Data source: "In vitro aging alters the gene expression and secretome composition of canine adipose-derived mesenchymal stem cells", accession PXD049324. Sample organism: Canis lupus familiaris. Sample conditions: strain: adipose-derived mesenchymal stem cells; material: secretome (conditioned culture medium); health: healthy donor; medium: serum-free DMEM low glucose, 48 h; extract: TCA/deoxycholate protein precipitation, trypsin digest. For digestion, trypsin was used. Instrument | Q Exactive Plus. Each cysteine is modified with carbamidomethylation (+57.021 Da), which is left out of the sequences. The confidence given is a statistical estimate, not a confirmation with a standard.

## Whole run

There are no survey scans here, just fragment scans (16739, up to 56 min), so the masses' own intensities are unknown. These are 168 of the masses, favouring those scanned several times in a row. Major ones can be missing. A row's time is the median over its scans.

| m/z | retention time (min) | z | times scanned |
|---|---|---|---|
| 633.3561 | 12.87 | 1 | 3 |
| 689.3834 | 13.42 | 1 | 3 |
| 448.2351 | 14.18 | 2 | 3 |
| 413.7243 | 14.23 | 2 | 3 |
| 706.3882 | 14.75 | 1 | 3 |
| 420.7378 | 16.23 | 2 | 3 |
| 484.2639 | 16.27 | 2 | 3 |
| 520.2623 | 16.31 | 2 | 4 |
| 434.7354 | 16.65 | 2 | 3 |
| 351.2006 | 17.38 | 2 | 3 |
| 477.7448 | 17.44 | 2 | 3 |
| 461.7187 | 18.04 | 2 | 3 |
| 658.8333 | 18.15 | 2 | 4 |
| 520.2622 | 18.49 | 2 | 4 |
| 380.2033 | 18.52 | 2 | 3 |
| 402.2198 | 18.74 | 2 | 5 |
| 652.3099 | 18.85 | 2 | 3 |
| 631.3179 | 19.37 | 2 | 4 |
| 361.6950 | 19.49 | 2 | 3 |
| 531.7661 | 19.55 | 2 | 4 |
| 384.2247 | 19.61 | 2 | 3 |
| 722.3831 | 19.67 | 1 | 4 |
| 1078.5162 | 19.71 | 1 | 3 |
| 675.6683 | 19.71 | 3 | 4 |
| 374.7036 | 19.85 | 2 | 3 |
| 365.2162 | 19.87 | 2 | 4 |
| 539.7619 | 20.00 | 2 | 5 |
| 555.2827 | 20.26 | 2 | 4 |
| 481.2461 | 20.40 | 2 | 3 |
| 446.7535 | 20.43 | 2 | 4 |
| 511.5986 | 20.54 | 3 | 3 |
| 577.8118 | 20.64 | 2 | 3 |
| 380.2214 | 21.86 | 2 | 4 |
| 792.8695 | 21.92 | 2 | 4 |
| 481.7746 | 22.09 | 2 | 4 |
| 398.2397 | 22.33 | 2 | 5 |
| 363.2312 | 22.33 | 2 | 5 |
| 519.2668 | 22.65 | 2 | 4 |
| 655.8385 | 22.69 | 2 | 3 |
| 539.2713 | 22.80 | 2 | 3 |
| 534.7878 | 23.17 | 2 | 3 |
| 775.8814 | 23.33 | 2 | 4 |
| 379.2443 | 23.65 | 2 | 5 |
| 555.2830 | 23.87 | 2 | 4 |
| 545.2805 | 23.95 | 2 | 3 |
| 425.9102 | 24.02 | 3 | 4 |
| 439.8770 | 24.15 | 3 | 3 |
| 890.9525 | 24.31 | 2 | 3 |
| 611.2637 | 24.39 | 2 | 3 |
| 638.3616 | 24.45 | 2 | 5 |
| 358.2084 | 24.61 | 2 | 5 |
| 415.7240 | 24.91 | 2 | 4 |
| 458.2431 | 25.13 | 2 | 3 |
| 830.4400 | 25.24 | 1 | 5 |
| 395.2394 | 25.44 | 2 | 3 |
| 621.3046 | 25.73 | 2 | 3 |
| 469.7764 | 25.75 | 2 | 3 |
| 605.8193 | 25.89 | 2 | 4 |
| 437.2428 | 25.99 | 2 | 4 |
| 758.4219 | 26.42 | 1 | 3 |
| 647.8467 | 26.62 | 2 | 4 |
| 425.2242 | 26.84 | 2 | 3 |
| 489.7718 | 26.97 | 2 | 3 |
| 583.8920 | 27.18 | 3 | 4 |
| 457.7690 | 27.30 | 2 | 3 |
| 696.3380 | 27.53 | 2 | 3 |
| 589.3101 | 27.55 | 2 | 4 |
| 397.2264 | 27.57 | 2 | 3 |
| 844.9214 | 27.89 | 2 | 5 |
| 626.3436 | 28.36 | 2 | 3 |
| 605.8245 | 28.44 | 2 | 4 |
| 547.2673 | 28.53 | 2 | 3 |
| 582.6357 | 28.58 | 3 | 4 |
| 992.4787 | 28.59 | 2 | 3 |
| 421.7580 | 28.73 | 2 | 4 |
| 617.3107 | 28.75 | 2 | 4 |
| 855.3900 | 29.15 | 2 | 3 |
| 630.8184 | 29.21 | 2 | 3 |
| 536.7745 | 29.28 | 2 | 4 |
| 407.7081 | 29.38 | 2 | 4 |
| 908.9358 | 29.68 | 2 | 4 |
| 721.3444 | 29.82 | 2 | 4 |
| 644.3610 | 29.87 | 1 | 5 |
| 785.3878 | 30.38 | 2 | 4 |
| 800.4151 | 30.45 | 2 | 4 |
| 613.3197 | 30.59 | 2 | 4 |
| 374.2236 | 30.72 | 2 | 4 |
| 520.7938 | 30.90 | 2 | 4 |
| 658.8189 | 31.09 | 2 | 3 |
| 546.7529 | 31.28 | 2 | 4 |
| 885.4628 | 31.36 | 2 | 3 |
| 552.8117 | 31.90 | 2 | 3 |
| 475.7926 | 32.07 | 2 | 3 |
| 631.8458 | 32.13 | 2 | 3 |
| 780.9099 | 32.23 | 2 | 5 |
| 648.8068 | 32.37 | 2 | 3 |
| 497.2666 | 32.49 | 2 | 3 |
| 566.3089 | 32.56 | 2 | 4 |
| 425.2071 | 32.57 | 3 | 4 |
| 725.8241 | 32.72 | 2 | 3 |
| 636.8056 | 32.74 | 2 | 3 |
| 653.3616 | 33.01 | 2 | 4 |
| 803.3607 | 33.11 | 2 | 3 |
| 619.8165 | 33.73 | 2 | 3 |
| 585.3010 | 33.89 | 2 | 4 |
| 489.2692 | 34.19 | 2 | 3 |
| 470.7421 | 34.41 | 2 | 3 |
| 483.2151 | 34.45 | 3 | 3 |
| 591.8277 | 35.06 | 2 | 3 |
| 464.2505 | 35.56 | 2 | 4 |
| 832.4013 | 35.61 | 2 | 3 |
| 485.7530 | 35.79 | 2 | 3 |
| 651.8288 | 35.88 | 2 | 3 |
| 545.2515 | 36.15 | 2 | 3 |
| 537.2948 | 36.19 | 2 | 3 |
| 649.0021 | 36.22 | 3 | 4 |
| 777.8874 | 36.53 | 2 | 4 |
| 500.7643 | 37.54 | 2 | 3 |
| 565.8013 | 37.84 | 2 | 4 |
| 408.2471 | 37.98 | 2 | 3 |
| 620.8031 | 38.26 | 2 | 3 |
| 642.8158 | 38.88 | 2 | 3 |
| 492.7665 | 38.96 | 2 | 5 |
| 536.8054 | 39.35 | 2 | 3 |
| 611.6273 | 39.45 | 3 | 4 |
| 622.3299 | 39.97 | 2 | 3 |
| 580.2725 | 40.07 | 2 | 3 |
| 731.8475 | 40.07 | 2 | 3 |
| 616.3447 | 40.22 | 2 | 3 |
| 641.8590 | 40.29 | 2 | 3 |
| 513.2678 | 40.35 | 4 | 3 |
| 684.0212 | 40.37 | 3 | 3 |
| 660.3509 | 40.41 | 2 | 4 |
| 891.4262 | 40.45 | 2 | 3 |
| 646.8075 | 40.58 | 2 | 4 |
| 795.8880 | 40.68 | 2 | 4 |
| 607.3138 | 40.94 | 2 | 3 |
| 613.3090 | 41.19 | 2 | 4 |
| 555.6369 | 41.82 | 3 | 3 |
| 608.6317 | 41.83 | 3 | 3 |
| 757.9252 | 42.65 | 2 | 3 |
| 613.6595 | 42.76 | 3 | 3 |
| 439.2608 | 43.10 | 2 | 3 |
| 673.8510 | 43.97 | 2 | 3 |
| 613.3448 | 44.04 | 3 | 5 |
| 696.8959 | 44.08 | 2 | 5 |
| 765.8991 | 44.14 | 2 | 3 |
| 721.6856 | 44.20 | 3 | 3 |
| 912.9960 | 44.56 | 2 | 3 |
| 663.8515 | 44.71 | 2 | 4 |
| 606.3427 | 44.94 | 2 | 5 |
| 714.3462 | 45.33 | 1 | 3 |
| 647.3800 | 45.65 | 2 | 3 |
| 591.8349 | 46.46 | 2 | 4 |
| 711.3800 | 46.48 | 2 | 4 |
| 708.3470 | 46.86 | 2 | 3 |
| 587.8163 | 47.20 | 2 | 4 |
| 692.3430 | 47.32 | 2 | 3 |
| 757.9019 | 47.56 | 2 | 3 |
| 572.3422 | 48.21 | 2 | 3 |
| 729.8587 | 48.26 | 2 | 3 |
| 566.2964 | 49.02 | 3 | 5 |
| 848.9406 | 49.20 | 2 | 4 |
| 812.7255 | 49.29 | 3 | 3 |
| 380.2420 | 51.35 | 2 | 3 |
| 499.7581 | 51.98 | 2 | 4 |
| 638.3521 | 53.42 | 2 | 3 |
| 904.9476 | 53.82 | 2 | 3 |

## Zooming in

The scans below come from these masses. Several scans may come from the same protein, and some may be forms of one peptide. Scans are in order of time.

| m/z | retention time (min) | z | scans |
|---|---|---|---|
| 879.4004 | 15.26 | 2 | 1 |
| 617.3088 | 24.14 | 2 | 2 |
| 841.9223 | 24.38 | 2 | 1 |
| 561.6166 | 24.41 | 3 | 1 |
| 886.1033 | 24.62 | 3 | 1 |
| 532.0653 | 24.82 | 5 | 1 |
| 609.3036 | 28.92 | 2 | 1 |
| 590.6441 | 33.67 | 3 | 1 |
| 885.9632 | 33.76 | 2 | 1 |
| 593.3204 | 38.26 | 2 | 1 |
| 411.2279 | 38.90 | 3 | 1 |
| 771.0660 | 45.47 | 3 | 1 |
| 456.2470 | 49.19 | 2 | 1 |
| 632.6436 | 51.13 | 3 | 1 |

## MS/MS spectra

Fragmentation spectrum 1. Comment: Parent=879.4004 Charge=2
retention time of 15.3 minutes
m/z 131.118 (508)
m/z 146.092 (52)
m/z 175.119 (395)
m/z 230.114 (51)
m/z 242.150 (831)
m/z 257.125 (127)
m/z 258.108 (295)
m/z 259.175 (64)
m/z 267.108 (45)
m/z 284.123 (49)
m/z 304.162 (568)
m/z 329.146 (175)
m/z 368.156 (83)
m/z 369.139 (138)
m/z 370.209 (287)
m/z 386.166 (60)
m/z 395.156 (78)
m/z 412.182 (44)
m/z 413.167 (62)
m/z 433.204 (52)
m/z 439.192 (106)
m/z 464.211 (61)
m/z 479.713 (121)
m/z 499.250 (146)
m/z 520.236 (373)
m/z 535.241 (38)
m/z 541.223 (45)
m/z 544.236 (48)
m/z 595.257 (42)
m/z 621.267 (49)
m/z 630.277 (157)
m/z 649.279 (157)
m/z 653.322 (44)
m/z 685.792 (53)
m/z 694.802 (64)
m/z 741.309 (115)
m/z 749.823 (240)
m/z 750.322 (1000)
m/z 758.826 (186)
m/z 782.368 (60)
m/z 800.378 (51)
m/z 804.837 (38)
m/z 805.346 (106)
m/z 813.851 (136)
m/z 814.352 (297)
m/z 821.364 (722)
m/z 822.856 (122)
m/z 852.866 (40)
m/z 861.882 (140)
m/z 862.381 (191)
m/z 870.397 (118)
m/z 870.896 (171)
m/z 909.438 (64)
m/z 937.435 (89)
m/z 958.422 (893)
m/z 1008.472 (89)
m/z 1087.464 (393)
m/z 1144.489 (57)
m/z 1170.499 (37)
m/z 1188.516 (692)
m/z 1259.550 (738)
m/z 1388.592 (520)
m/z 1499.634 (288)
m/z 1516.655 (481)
Interpretation: LQQEATEHATESEER
Chance of being right: 0.99
Source protein: EMILIN-1 (EMILIN1, A0A8C0MHZ2)
Peak annotations: y1 175.119; int. QE-CO 230.114; b2 242.150; int. QQ 257.125; int. QE 258.108; int. EH 267.108; y2 304.162; int. QEA 329.146; int. TEH 368.156; b3 370.209; int. QQE 386.166; y3 433.204; int. ATEH 439.192; y8++ 479.713; b4 499.250; y4 520.236; y9++ 544.236; y11-H2O++ 621.267; y11++ 630.277; y5 649.279; b6-H2O 653.322; y12-H2O++ 685.792; y12++ 694.802; y13-H2O++ 749.823; y6 750.322; y13++ 758.826; b7-H2O 782.368; b7 800.378; y14-H2O++ 813.851; y14-NH3++ 814.352; y7 821.364; y14++ 822.856; prec-H2O++ 870.397; prec-H2O++ isotope 870.896; a8 909.438; b8 937.435; y8 958.422; b9 1008.472; y9 1087.464; y10-H2O 1170.499; y10 1188.516; y11 1259.550; y12 1388.592; y13-NH3 1499.634; y13 1516.655

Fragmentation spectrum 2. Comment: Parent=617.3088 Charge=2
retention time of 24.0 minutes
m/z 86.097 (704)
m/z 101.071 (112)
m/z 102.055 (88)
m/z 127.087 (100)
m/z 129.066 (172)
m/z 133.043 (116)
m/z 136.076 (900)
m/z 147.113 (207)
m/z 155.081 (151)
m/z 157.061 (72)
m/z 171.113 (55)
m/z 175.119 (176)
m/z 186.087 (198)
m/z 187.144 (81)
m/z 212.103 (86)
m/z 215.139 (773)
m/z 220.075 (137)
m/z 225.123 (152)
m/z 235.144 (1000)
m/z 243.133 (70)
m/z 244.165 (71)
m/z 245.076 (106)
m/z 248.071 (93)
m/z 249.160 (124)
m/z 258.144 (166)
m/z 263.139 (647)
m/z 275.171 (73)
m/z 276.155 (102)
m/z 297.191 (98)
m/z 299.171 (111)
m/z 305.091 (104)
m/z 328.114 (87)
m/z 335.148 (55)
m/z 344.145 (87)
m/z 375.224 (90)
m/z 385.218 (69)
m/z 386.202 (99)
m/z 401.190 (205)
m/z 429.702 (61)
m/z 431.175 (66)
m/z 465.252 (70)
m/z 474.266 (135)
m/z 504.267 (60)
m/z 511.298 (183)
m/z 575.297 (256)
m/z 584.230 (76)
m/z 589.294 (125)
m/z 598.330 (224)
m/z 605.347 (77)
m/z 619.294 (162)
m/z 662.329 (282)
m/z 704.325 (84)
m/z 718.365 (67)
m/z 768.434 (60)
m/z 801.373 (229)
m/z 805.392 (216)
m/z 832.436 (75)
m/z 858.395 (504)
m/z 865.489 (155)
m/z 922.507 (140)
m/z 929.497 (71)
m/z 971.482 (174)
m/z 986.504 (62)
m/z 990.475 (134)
Interpretation: VYIGPDDAQQK
Chance of being right: 0.99
Source protein: Pirin (PIR, A0A8C0YXE9)
Peak annotations: L/I immonium 86.097; Q immonium 101.071; int. GP-CO 127.087; Y immonium 136.076; y1 147.113; int. GP 155.081; int. IG 171.113; a2 235.144; y2-NH3 258.144; b2 263.139; y2 275.171; int. PDD 328.114; y3-H2O 385.218; y3-NH3 386.202; y7++ 401.190; y8++ 429.702; y4 474.266; y5 589.294; y6 704.325; y7 801.373; y8 858.395; y9 971.482

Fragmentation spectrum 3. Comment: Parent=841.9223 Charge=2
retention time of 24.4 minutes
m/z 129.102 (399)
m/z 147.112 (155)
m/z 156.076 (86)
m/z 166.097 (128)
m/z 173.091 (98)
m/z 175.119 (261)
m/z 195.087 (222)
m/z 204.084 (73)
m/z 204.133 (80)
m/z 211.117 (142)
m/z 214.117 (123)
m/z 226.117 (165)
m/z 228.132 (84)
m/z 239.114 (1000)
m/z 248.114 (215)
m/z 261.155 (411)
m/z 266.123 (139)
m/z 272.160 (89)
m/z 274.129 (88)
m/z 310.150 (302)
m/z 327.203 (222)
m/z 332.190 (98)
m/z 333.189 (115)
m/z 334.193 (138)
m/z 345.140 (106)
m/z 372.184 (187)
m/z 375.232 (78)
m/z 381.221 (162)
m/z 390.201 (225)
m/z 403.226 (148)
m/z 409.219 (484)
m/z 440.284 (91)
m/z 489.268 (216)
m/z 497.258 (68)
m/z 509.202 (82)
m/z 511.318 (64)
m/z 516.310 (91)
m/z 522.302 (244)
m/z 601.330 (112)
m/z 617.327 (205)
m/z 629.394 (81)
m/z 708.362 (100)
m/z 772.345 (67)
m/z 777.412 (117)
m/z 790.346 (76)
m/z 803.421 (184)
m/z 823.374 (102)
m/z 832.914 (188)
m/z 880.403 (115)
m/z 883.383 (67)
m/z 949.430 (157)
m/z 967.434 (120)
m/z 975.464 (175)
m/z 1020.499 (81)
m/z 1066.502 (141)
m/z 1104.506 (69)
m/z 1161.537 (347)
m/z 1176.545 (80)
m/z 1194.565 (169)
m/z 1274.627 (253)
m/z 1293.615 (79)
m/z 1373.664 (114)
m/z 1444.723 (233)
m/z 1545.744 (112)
Interpretation: HTAVLGEGDSVQVENK
Chance of being right: 0.99
Source protein: Pirin (PIR, A0A8C0YXE9)
Peak annotations: y1-H2O 129.102; y1 147.112; int. TA 173.091; a2 211.117; int. VQ 228.132; b2 239.114; y2 261.155; int. TAV 272.160; b3 310.150; int. VQV 327.203; y3-H2O 372.184; a4 381.221; y3 390.201; b4 409.219; y4 489.268; b5 522.302; y5 617.327; b7 708.362; y7 803.421; prec-H2O++ 832.914; b9 880.403; b10-H2O 949.430; b10 967.434; y9 975.464; b11 1066.502; y10 1104.506; y11 1161.537; b12-H2O 1176.545; b12 1194.565; y12 1274.627; y13 1373.664; y14 1444.723

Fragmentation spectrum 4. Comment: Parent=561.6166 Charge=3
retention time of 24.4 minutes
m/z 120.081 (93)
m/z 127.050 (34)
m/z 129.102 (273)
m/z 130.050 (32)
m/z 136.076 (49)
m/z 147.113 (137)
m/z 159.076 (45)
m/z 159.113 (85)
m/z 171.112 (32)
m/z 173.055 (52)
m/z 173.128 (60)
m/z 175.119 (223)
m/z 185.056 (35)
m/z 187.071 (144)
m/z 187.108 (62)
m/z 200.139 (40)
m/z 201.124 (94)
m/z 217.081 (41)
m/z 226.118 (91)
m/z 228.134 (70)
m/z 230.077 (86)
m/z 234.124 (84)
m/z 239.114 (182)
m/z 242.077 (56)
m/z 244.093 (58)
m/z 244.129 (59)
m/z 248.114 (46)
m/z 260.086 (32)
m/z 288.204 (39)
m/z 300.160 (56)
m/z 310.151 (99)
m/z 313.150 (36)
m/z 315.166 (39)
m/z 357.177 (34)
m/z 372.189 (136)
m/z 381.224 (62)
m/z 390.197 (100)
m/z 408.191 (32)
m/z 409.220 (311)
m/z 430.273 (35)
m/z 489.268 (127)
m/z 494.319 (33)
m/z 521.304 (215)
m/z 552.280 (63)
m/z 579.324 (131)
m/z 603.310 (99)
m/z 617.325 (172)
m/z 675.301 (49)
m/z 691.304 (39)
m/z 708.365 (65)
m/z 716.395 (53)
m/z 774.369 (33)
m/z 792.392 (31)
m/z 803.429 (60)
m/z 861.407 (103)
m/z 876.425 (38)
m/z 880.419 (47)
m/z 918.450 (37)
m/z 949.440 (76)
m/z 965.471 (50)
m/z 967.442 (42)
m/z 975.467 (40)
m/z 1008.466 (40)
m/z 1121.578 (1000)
Same neutral mass as scan 3, at another charge and at about the same time. Recurring here: scan 3's b9, b10, y1, y3, y4, y5, y7 and y9.
Interpretation: HTAVLGEGDSVQVENK
Chance of being right: 0.99
Source protein: Pirin (PIR, A0A8C0YXE9)
Peak annotations: y1-H2O 129.102; y1 147.113; b2 239.114; int. GDS-H2O 242.077; int. GEG 244.093; y2-NH3 244.129; int. GDS 260.086; y5-H2O++ 300.160; b3 310.151; int. SVQ 315.166; int. QVE 357.177; y3-H2O 372.189; a4 381.224; y3 390.197; b4 409.220; y4 489.268; b6 579.324; y5 617.325; b7 708.365; y6 716.395; y7 803.429; b9 880.419; y8 918.450; b10-H2O 949.440; b10 967.442; y9 975.467

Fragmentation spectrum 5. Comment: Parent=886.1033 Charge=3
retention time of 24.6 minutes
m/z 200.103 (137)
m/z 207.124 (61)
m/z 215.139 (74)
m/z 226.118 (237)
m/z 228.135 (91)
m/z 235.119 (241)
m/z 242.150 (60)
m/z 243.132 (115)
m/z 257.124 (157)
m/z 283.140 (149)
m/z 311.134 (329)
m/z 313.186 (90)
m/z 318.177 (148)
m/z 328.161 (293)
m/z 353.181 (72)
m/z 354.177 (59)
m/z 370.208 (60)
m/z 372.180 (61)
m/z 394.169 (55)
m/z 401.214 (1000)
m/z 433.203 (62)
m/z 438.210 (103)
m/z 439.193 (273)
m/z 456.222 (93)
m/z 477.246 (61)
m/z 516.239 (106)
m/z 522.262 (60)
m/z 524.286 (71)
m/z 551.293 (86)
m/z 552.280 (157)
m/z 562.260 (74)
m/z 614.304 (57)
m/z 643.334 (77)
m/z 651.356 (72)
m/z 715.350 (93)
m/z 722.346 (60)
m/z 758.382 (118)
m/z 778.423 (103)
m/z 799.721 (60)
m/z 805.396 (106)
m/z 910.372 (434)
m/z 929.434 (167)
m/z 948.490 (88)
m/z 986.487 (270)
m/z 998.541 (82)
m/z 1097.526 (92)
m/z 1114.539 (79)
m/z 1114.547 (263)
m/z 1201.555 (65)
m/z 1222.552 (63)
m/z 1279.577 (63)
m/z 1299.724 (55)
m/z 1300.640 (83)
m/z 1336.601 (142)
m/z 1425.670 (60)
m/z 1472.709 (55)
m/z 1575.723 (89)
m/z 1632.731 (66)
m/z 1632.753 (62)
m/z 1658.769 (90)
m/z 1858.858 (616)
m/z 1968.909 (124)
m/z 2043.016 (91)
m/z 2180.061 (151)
Interpretation: IEPHHTAVLGEGDSVQVENKDPER
Chance of being right: 0.99
Source protein: Pirin (PIR, A0A8C0YXE9)
Peak annotations: a2 215.139; b2 243.132; int. PHH 372.180; y3 401.214; b4 477.246; y4 516.239; b5 614.304; int. PHHTAV 643.334; b6 715.350; b14++ 722.346; y6 758.382; y22+++ 805.396; y8 986.487; b9 998.541; y9-NH3 1097.526; y9 1114.547; y11 1300.640; b14-H2O 1425.670; y13 1472.709; y15 1658.769; y19 2043.016; y20 2180.061

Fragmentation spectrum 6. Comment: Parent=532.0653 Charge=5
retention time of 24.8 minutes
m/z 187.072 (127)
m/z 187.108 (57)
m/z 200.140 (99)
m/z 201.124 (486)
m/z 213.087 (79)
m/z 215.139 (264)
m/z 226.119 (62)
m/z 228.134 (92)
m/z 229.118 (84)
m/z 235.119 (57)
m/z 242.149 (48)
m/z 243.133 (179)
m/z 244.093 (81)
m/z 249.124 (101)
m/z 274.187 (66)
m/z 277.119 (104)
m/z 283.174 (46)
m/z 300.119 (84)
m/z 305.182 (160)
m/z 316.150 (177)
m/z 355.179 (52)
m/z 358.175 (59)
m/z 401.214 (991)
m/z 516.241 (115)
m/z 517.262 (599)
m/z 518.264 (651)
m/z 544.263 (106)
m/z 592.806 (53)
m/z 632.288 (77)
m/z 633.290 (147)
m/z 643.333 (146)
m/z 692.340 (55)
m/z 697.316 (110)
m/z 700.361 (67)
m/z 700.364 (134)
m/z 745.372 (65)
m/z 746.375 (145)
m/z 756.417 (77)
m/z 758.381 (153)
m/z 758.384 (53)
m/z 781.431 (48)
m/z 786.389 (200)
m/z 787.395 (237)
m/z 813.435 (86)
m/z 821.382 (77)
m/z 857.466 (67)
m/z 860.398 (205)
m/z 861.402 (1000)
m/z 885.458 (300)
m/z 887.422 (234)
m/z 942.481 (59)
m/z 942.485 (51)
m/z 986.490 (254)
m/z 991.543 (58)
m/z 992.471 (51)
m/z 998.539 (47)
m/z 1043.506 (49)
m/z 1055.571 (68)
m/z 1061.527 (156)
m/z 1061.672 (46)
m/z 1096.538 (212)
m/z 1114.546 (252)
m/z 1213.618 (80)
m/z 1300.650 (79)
The same neutral mass as scan 5, at another charge and at about the same time. Shared peaks include scan 5's b2, b9, y3, y4, y6, y8, y9 and y11.
Interpretation: IEPHHTAVLGEGDSVQVENKDPER
Chance of being right: 0.99
Source protein: Pirin (PIR, A0A8C0YXE9)
Peak annotations: a2 215.139; b2 243.133; int. GEG 244.093; int. NKD 358.175; y3 401.214; y4 516.241; b11++ 592.806; int. PHHTAV 643.333; y6 758.381; b7 786.389; a8 857.466; b8 885.458; y7 887.422; y8 986.490; b9 998.539; b10 1055.571; y9-H2O 1096.538; y9 1114.546; y10 1213.618; y11 1300.650
Probable second peptide in the scan: TVDLDPDSAK (2+), giving b2 201.124; y3 305.182; b3 316.150; y5 517.262; b5 544.263; y6 632.288; y7 745.372; y8 860.398

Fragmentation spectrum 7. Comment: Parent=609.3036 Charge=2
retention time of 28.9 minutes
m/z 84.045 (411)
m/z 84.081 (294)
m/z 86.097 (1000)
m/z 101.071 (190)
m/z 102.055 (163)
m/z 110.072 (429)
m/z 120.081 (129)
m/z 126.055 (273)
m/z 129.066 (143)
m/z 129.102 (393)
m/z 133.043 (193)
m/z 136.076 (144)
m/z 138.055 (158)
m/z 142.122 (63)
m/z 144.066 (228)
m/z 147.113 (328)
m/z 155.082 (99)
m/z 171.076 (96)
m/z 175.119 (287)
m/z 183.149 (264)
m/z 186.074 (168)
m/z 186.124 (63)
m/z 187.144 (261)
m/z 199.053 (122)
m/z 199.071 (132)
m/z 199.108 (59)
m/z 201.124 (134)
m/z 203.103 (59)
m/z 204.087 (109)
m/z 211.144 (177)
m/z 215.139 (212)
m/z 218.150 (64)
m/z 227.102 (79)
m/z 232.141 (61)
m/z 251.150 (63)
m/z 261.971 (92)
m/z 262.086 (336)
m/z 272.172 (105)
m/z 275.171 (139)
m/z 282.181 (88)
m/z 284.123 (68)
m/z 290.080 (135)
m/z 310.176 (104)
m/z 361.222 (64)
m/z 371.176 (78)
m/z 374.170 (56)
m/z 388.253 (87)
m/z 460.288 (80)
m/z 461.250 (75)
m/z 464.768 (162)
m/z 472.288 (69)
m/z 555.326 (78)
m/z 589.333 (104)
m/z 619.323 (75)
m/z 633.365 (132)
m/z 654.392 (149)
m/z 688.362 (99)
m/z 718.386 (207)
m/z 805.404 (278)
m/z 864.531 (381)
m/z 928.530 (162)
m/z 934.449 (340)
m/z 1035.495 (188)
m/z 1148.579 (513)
Interpretation: CEPIVM(ox)TVPR
Chance of being right: 0.99
Source protein: Coronin (A0A8C0NZ37)
Peak annotations: E-H2O immonium 84.045; L/I immonium 86.097; E immonium 102.055; a1 133.043; y1 175.119; a2 262.086; y2 272.172; b2 290.080; y8++ 464.768; y4 472.288; y5-CH4SO 555.326; y5 619.323; y6-CH4SO 654.392; y6 718.386; y8-CH4SO 864.531; y8 928.530

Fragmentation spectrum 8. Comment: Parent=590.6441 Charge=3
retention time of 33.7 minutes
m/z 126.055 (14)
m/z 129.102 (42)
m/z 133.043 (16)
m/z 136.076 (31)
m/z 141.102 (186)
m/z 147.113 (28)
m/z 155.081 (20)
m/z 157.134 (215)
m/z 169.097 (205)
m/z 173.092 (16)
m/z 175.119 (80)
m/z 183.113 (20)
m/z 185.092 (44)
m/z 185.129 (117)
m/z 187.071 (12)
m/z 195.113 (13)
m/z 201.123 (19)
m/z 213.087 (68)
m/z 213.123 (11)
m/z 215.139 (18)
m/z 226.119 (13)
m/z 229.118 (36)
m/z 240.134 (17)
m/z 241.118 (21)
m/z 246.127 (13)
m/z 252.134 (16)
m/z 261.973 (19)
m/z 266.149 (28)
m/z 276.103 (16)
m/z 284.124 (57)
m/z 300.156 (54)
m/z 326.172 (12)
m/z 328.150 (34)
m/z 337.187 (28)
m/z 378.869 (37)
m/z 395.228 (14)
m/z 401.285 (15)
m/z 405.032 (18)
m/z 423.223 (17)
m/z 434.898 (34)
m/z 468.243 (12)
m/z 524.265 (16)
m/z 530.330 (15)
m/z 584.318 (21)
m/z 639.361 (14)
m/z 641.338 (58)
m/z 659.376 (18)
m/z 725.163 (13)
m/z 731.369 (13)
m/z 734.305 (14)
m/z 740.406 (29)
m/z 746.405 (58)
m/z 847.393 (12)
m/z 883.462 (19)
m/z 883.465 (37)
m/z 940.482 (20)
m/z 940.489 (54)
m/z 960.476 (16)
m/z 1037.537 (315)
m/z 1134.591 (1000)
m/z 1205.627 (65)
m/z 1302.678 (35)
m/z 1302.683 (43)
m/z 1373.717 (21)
Interpretation: ALDPAPAPPGHSEELLR
Chance of being right: 0.99
Source protein: EMILIN-1 (EMILIN1, A0A8C0MHZ2)
Peak annotations: int. PA-CO 141.102; int. PG 155.081; a2 157.134; int. PA 169.097; y1 175.119; int. DP-CO 185.092; b2 185.129; int. PP 195.113; int. LD-CO 201.123; int. DP 213.087; int. LD 229.118; int. APA 240.134; int. PPG 252.134; int. PAP 266.149; int. DPA 284.124; b3 300.156; int. LDP 326.172; int. PAPA 337.187; y3 401.285; b5 468.243; y4 530.330; y5 659.376; y6 746.405; y7 883.462; y8 940.482; y9 1037.537; y10 1134.591; y11 1205.627; y12 1302.678; y13 1373.717

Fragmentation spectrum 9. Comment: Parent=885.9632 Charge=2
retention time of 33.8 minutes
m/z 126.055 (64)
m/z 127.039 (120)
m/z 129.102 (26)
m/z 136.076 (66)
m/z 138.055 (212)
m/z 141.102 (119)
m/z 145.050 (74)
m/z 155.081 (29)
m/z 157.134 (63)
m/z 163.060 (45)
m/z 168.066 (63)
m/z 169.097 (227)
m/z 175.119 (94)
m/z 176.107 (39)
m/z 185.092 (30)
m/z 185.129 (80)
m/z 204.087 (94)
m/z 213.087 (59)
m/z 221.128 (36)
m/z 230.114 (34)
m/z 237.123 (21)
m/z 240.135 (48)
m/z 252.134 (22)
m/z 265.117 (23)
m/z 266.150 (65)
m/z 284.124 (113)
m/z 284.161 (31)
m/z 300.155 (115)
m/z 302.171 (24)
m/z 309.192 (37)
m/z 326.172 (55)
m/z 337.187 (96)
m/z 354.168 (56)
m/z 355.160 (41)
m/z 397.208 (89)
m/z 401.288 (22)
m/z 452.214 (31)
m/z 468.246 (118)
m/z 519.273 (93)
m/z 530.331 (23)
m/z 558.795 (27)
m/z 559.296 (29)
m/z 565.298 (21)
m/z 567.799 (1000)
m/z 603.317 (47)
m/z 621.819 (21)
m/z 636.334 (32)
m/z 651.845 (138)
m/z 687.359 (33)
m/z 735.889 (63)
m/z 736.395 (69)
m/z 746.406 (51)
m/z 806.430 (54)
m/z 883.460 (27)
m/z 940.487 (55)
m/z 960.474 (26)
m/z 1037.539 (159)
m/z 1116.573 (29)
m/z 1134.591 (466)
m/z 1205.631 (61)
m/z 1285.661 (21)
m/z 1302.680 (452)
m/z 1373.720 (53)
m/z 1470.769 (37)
Interpretation: ALDPAPAPPGHSEELLR via the M+1 peak
Chance of being right: 0.99
Source protein: EMILIN-1 (EMILIN1, A0A8C0MHZ2)
Peak annotations: int. PA-CO 141.102; int. PG 155.081; a2 157.134; int. PA 169.097; y1 175.119; int. DP-CO 185.092; b2 185.129; int. DP 213.087; int. APA 240.135; int. PPG 252.134; int. PAP 266.150; int. DPA 284.124; b3 300.155; int. LDP 326.172; int. PAPA 337.187; b4 397.208; y3 401.288; b5 468.246; y9++ 519.273; y4 530.331; y10-H2O++ 558.795; y10-H2O++ isotope 559.296; b6 565.298; y10++ 567.799; y11++ 603.317; b7 636.334; y12++ 651.845; y13++ 687.359; y14++ 735.889; y14++ isotope 736.395; y6 746.406; y7 883.460; y8 940.487; y9 1037.539; y10-H2O 1116.573; y10 1134.591; y11 1205.631; y12-NH3 1285.661; y12 1302.680; y13 1373.720; y14 1470.769

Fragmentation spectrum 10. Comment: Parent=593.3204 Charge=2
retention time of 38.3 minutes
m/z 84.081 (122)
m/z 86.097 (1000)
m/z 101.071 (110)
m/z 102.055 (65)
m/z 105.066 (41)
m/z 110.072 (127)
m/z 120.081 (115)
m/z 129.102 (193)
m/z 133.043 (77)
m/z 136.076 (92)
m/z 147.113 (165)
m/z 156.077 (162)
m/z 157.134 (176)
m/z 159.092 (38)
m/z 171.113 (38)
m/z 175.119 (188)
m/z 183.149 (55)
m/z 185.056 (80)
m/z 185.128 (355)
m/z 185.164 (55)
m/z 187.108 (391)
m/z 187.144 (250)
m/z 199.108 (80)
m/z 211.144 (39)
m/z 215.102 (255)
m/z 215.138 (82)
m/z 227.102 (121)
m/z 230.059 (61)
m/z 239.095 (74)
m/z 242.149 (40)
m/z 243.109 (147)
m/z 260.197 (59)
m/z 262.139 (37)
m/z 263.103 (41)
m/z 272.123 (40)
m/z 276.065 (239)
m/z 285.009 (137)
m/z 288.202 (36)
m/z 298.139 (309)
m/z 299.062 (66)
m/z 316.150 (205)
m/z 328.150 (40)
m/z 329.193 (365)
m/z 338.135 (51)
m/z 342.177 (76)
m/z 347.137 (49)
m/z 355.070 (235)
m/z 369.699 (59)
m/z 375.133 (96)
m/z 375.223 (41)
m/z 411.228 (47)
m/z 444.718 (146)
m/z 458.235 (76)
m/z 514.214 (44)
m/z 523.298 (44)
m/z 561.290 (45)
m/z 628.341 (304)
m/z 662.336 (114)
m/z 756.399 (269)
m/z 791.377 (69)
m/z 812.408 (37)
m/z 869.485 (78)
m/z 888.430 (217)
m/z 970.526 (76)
Interpretation: LALPETGELDK
Chance of being right: 0.99
Source protein: Matrix metalloproteinase-9 (MMP9, O18733)
Peak annotations: K-NH3 immonium 84.081; L/I immonium 86.097; E immonium 102.055; y1-H2O 129.102; y1 147.113; a2 157.134; b2 185.128; y2 262.139; int. PET 328.150; y3 375.223; y8++ 444.718; int. PETGE 514.214; y5 561.290; y6 662.336; y7 791.377; y8 888.430

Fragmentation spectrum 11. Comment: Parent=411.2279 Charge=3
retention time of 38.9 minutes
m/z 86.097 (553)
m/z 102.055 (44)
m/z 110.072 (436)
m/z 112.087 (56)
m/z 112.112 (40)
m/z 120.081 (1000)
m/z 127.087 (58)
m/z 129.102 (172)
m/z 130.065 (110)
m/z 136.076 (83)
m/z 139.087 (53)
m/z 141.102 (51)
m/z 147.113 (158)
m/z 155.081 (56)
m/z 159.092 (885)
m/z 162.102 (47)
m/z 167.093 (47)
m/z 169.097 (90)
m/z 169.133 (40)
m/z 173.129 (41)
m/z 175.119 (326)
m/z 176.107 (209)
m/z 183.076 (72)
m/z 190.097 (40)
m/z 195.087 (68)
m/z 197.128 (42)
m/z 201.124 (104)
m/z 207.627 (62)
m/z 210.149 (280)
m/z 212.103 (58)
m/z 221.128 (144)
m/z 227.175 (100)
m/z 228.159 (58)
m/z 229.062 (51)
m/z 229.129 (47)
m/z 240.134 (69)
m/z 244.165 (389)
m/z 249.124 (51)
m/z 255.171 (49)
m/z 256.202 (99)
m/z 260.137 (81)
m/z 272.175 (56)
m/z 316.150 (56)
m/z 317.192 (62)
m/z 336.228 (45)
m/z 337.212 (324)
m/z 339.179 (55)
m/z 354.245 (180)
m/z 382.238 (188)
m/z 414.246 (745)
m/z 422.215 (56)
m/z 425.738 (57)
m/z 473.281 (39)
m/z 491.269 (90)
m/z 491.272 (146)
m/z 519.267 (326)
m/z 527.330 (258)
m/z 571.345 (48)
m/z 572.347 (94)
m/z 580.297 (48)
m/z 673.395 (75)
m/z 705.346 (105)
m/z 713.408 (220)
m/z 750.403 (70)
Interpretation: PGGLGHWLPAAR
Chance of being right: 0.99
Source protein: EMILIN-1 (EMILIN1, A0A8C0MHZ2)
Peak annotations: L/I immonium 86.097; H immonium 110.072; R-NH3 immonium 112.087; a2 127.087; int. PA-CO 141.102; b2 155.081; W immonium 159.092; int. GH-CO 167.093; int. PA 169.097; y1 175.119; int. GH 195.087; y4++ 207.627; b3 212.103; y2-NH3 229.129; int. PAA 240.134; b6++ 260.137; y3 317.192; y4 414.246; y7++ 425.738; a6 491.272; b6 519.267; y5 527.330; b7 705.346; y6 713.408

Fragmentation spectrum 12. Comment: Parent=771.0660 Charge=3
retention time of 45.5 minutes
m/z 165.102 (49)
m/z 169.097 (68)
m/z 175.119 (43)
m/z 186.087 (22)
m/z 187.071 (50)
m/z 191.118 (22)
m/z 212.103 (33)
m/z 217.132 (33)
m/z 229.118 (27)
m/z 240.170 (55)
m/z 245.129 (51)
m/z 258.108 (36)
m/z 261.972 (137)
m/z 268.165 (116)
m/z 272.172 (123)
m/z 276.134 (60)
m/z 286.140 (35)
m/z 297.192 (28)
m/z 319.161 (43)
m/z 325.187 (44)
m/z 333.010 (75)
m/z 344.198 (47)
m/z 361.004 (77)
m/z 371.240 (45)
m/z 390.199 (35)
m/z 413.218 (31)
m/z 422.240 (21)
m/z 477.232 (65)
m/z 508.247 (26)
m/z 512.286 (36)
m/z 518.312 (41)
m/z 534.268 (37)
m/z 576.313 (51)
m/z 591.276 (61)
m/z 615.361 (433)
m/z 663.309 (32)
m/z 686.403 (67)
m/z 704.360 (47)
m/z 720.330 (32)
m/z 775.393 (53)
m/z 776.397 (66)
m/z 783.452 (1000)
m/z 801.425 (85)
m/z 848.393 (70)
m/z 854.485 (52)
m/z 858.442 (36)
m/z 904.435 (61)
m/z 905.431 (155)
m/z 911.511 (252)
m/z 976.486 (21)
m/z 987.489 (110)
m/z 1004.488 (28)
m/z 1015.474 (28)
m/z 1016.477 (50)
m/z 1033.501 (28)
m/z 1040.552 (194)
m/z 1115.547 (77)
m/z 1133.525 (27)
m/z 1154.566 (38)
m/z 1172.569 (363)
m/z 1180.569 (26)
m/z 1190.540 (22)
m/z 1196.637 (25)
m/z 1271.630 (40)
Interpretation: GPIGPPGPQGEQGVEGAPAPFVPR
Chance of being right: 0.99
Source protein: EMILIN-1 (EMILIN1, A0A8C0MHZ2)
Peak annotations: int. AP 169.097; y1 175.119; int. QG 186.087; int. GE 187.071; int. PF-CO 217.132; int. VE 229.118; a3 240.170; int. PF 245.129; int. EQ 258.108; b3 268.165; y2 272.172; int. GVE 286.140; a4 297.192; b4 325.187; int. PFV 344.198; y3 371.240; int. PAPF 413.218; b5 422.240; int. PAPFV 512.286; y4 518.312; int. PPGPQG 534.268; b7 576.313; y5 615.361; y6 686.403; y7 783.452; b9 801.425; y8 854.485; b10 858.442; y9 911.511; b11 987.489; y10 1040.552; b12 1115.547; b13-H2O 1154.566; b13 1172.569; y12 1196.637; b14 1271.630

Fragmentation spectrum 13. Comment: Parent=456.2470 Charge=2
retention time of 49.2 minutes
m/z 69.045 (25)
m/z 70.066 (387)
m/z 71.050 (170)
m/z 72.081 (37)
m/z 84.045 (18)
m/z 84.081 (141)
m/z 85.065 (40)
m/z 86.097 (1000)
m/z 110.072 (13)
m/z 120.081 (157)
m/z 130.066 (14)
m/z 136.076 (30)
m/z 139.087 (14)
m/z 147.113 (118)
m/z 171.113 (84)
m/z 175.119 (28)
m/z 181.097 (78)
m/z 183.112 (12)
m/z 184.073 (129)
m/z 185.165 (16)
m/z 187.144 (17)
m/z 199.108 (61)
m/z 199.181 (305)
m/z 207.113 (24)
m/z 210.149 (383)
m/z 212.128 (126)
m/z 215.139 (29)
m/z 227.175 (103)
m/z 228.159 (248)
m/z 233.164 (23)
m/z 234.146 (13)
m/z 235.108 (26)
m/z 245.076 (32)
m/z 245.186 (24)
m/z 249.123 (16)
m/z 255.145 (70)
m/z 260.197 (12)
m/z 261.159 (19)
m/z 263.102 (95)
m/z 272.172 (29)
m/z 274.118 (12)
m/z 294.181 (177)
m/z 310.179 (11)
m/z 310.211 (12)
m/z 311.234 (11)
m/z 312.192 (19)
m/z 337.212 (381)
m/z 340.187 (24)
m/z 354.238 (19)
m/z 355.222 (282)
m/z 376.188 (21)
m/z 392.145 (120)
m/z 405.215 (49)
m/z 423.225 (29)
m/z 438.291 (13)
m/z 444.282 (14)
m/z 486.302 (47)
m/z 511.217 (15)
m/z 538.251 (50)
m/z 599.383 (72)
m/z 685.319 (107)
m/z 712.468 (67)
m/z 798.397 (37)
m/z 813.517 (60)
Interpretation: LLFDEFK
Chance of being right: 0.90
Source protein: Pirin (PIR, A0A8C0YXE9)
Peak annotations: E-H2O immonium 84.045; K-NH3 immonium 84.081; L/I immonium 86.097; F immonium 120.081; y1 147.113; a2 199.181; b2 227.175; y2 294.181; int. LFD 376.188; int. FDE 392.145; y3-H2O 405.215; y3 423.225; y4 538.251; y5 685.319; y6 798.397

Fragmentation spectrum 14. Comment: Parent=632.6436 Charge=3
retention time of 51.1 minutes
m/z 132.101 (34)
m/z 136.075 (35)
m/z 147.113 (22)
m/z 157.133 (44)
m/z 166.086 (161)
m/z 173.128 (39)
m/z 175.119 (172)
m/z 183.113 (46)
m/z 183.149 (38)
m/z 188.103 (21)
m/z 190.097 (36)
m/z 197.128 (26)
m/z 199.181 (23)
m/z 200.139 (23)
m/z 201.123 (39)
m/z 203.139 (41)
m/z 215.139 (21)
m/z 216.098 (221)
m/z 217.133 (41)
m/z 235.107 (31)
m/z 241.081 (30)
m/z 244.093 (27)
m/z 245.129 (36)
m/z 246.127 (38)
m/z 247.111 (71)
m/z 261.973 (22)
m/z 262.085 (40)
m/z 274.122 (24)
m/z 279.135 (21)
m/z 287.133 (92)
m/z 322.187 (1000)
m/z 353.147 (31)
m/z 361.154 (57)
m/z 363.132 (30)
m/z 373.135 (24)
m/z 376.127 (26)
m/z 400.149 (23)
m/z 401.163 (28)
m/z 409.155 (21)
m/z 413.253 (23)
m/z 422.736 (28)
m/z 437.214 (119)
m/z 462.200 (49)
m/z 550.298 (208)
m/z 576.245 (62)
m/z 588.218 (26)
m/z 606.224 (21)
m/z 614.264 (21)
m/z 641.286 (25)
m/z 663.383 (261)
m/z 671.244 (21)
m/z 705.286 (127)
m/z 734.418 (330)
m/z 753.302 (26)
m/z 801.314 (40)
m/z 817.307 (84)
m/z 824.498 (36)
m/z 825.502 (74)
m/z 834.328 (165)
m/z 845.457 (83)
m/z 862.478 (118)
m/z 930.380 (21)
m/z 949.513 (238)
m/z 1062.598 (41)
Interpretation: VM(ox)NTNEEISQAILDFR
Chance of being right: 0.99
Source protein: Pirin (PIR, A0A8C0YXE9)
Peak annotations: int. IS-CO 173.128; y1 175.119; b2-CH4SO 183.113; int. NT-CO 188.103; int. IS 201.123; int. NT 216.098; int. NE 244.093; b2 247.111; int. M(ox)N 262.085; int. SQA 287.133; y2 322.187; b3 361.154; int. M(ox)NT 363.132; int. NEE 373.135; y7-H2O++ 422.736; y3 437.214; b4 462.200; y4 550.298; b5 576.245; b6-CH4SO 641.286; y5 663.383; b6 705.286; y6 734.418; b7-NH3 817.307; b7 834.328; y7-NH3 845.457; y7 862.478; b8-NH3 930.380; y8 949.513; y9 1062.598

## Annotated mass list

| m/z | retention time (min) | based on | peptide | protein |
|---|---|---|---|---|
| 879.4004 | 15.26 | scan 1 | LQQEATEHATESEER | EMILIN1 |
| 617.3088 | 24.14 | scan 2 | VYIGPDDAQQK | PIR |
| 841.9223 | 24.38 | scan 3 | HTAVLGEGDSVQVENK | PIR |
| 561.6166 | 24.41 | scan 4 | HTAVLGEGDSVQVENK | PIR |
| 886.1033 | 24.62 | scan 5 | IEPHHTAVLGEGDSVQVENKDPER | PIR |
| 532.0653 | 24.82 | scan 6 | IEPHHTAVLGEGDSVQVENKDPER | PIR |
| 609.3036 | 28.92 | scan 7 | CEPIVM(ox)TVPR | Coronin (A0A8C0NZ37) |
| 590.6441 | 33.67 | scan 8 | ALDPAPAPPGHSEELLR | EMILIN1 |
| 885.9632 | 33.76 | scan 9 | ALDPAPAPPGHSEELLR via the M+1 peak | EMILIN1 |
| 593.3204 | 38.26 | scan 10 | LALPETGELDK | MMP9 |
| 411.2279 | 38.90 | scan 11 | PGGLGHWLPAAR | EMILIN1 |
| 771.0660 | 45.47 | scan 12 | GPIGPPGPQGEQGVEGAPAPFVPR | EMILIN1 |
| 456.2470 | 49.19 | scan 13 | LLFDEFK | PIR |
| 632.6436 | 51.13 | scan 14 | VM(ox)NTNEEISQAILDFR | PIR |

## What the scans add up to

- Scans 1, 8, 9, 11 and 12: 4 peptides of EMILIN-1 (EMILIN1, A0A8C0MHZ2). These scans cover residues 281-297, 437-448, 697-711 and 852-875 of its 1021 residues.
- Scans 2, 3, 4, 5, 6, 13 and 14: 5 peptides of Pirin (PIR, A0A8C0YXE9). These scans cover residues 40-46, 201-235 and 257-272 of its 290 residues.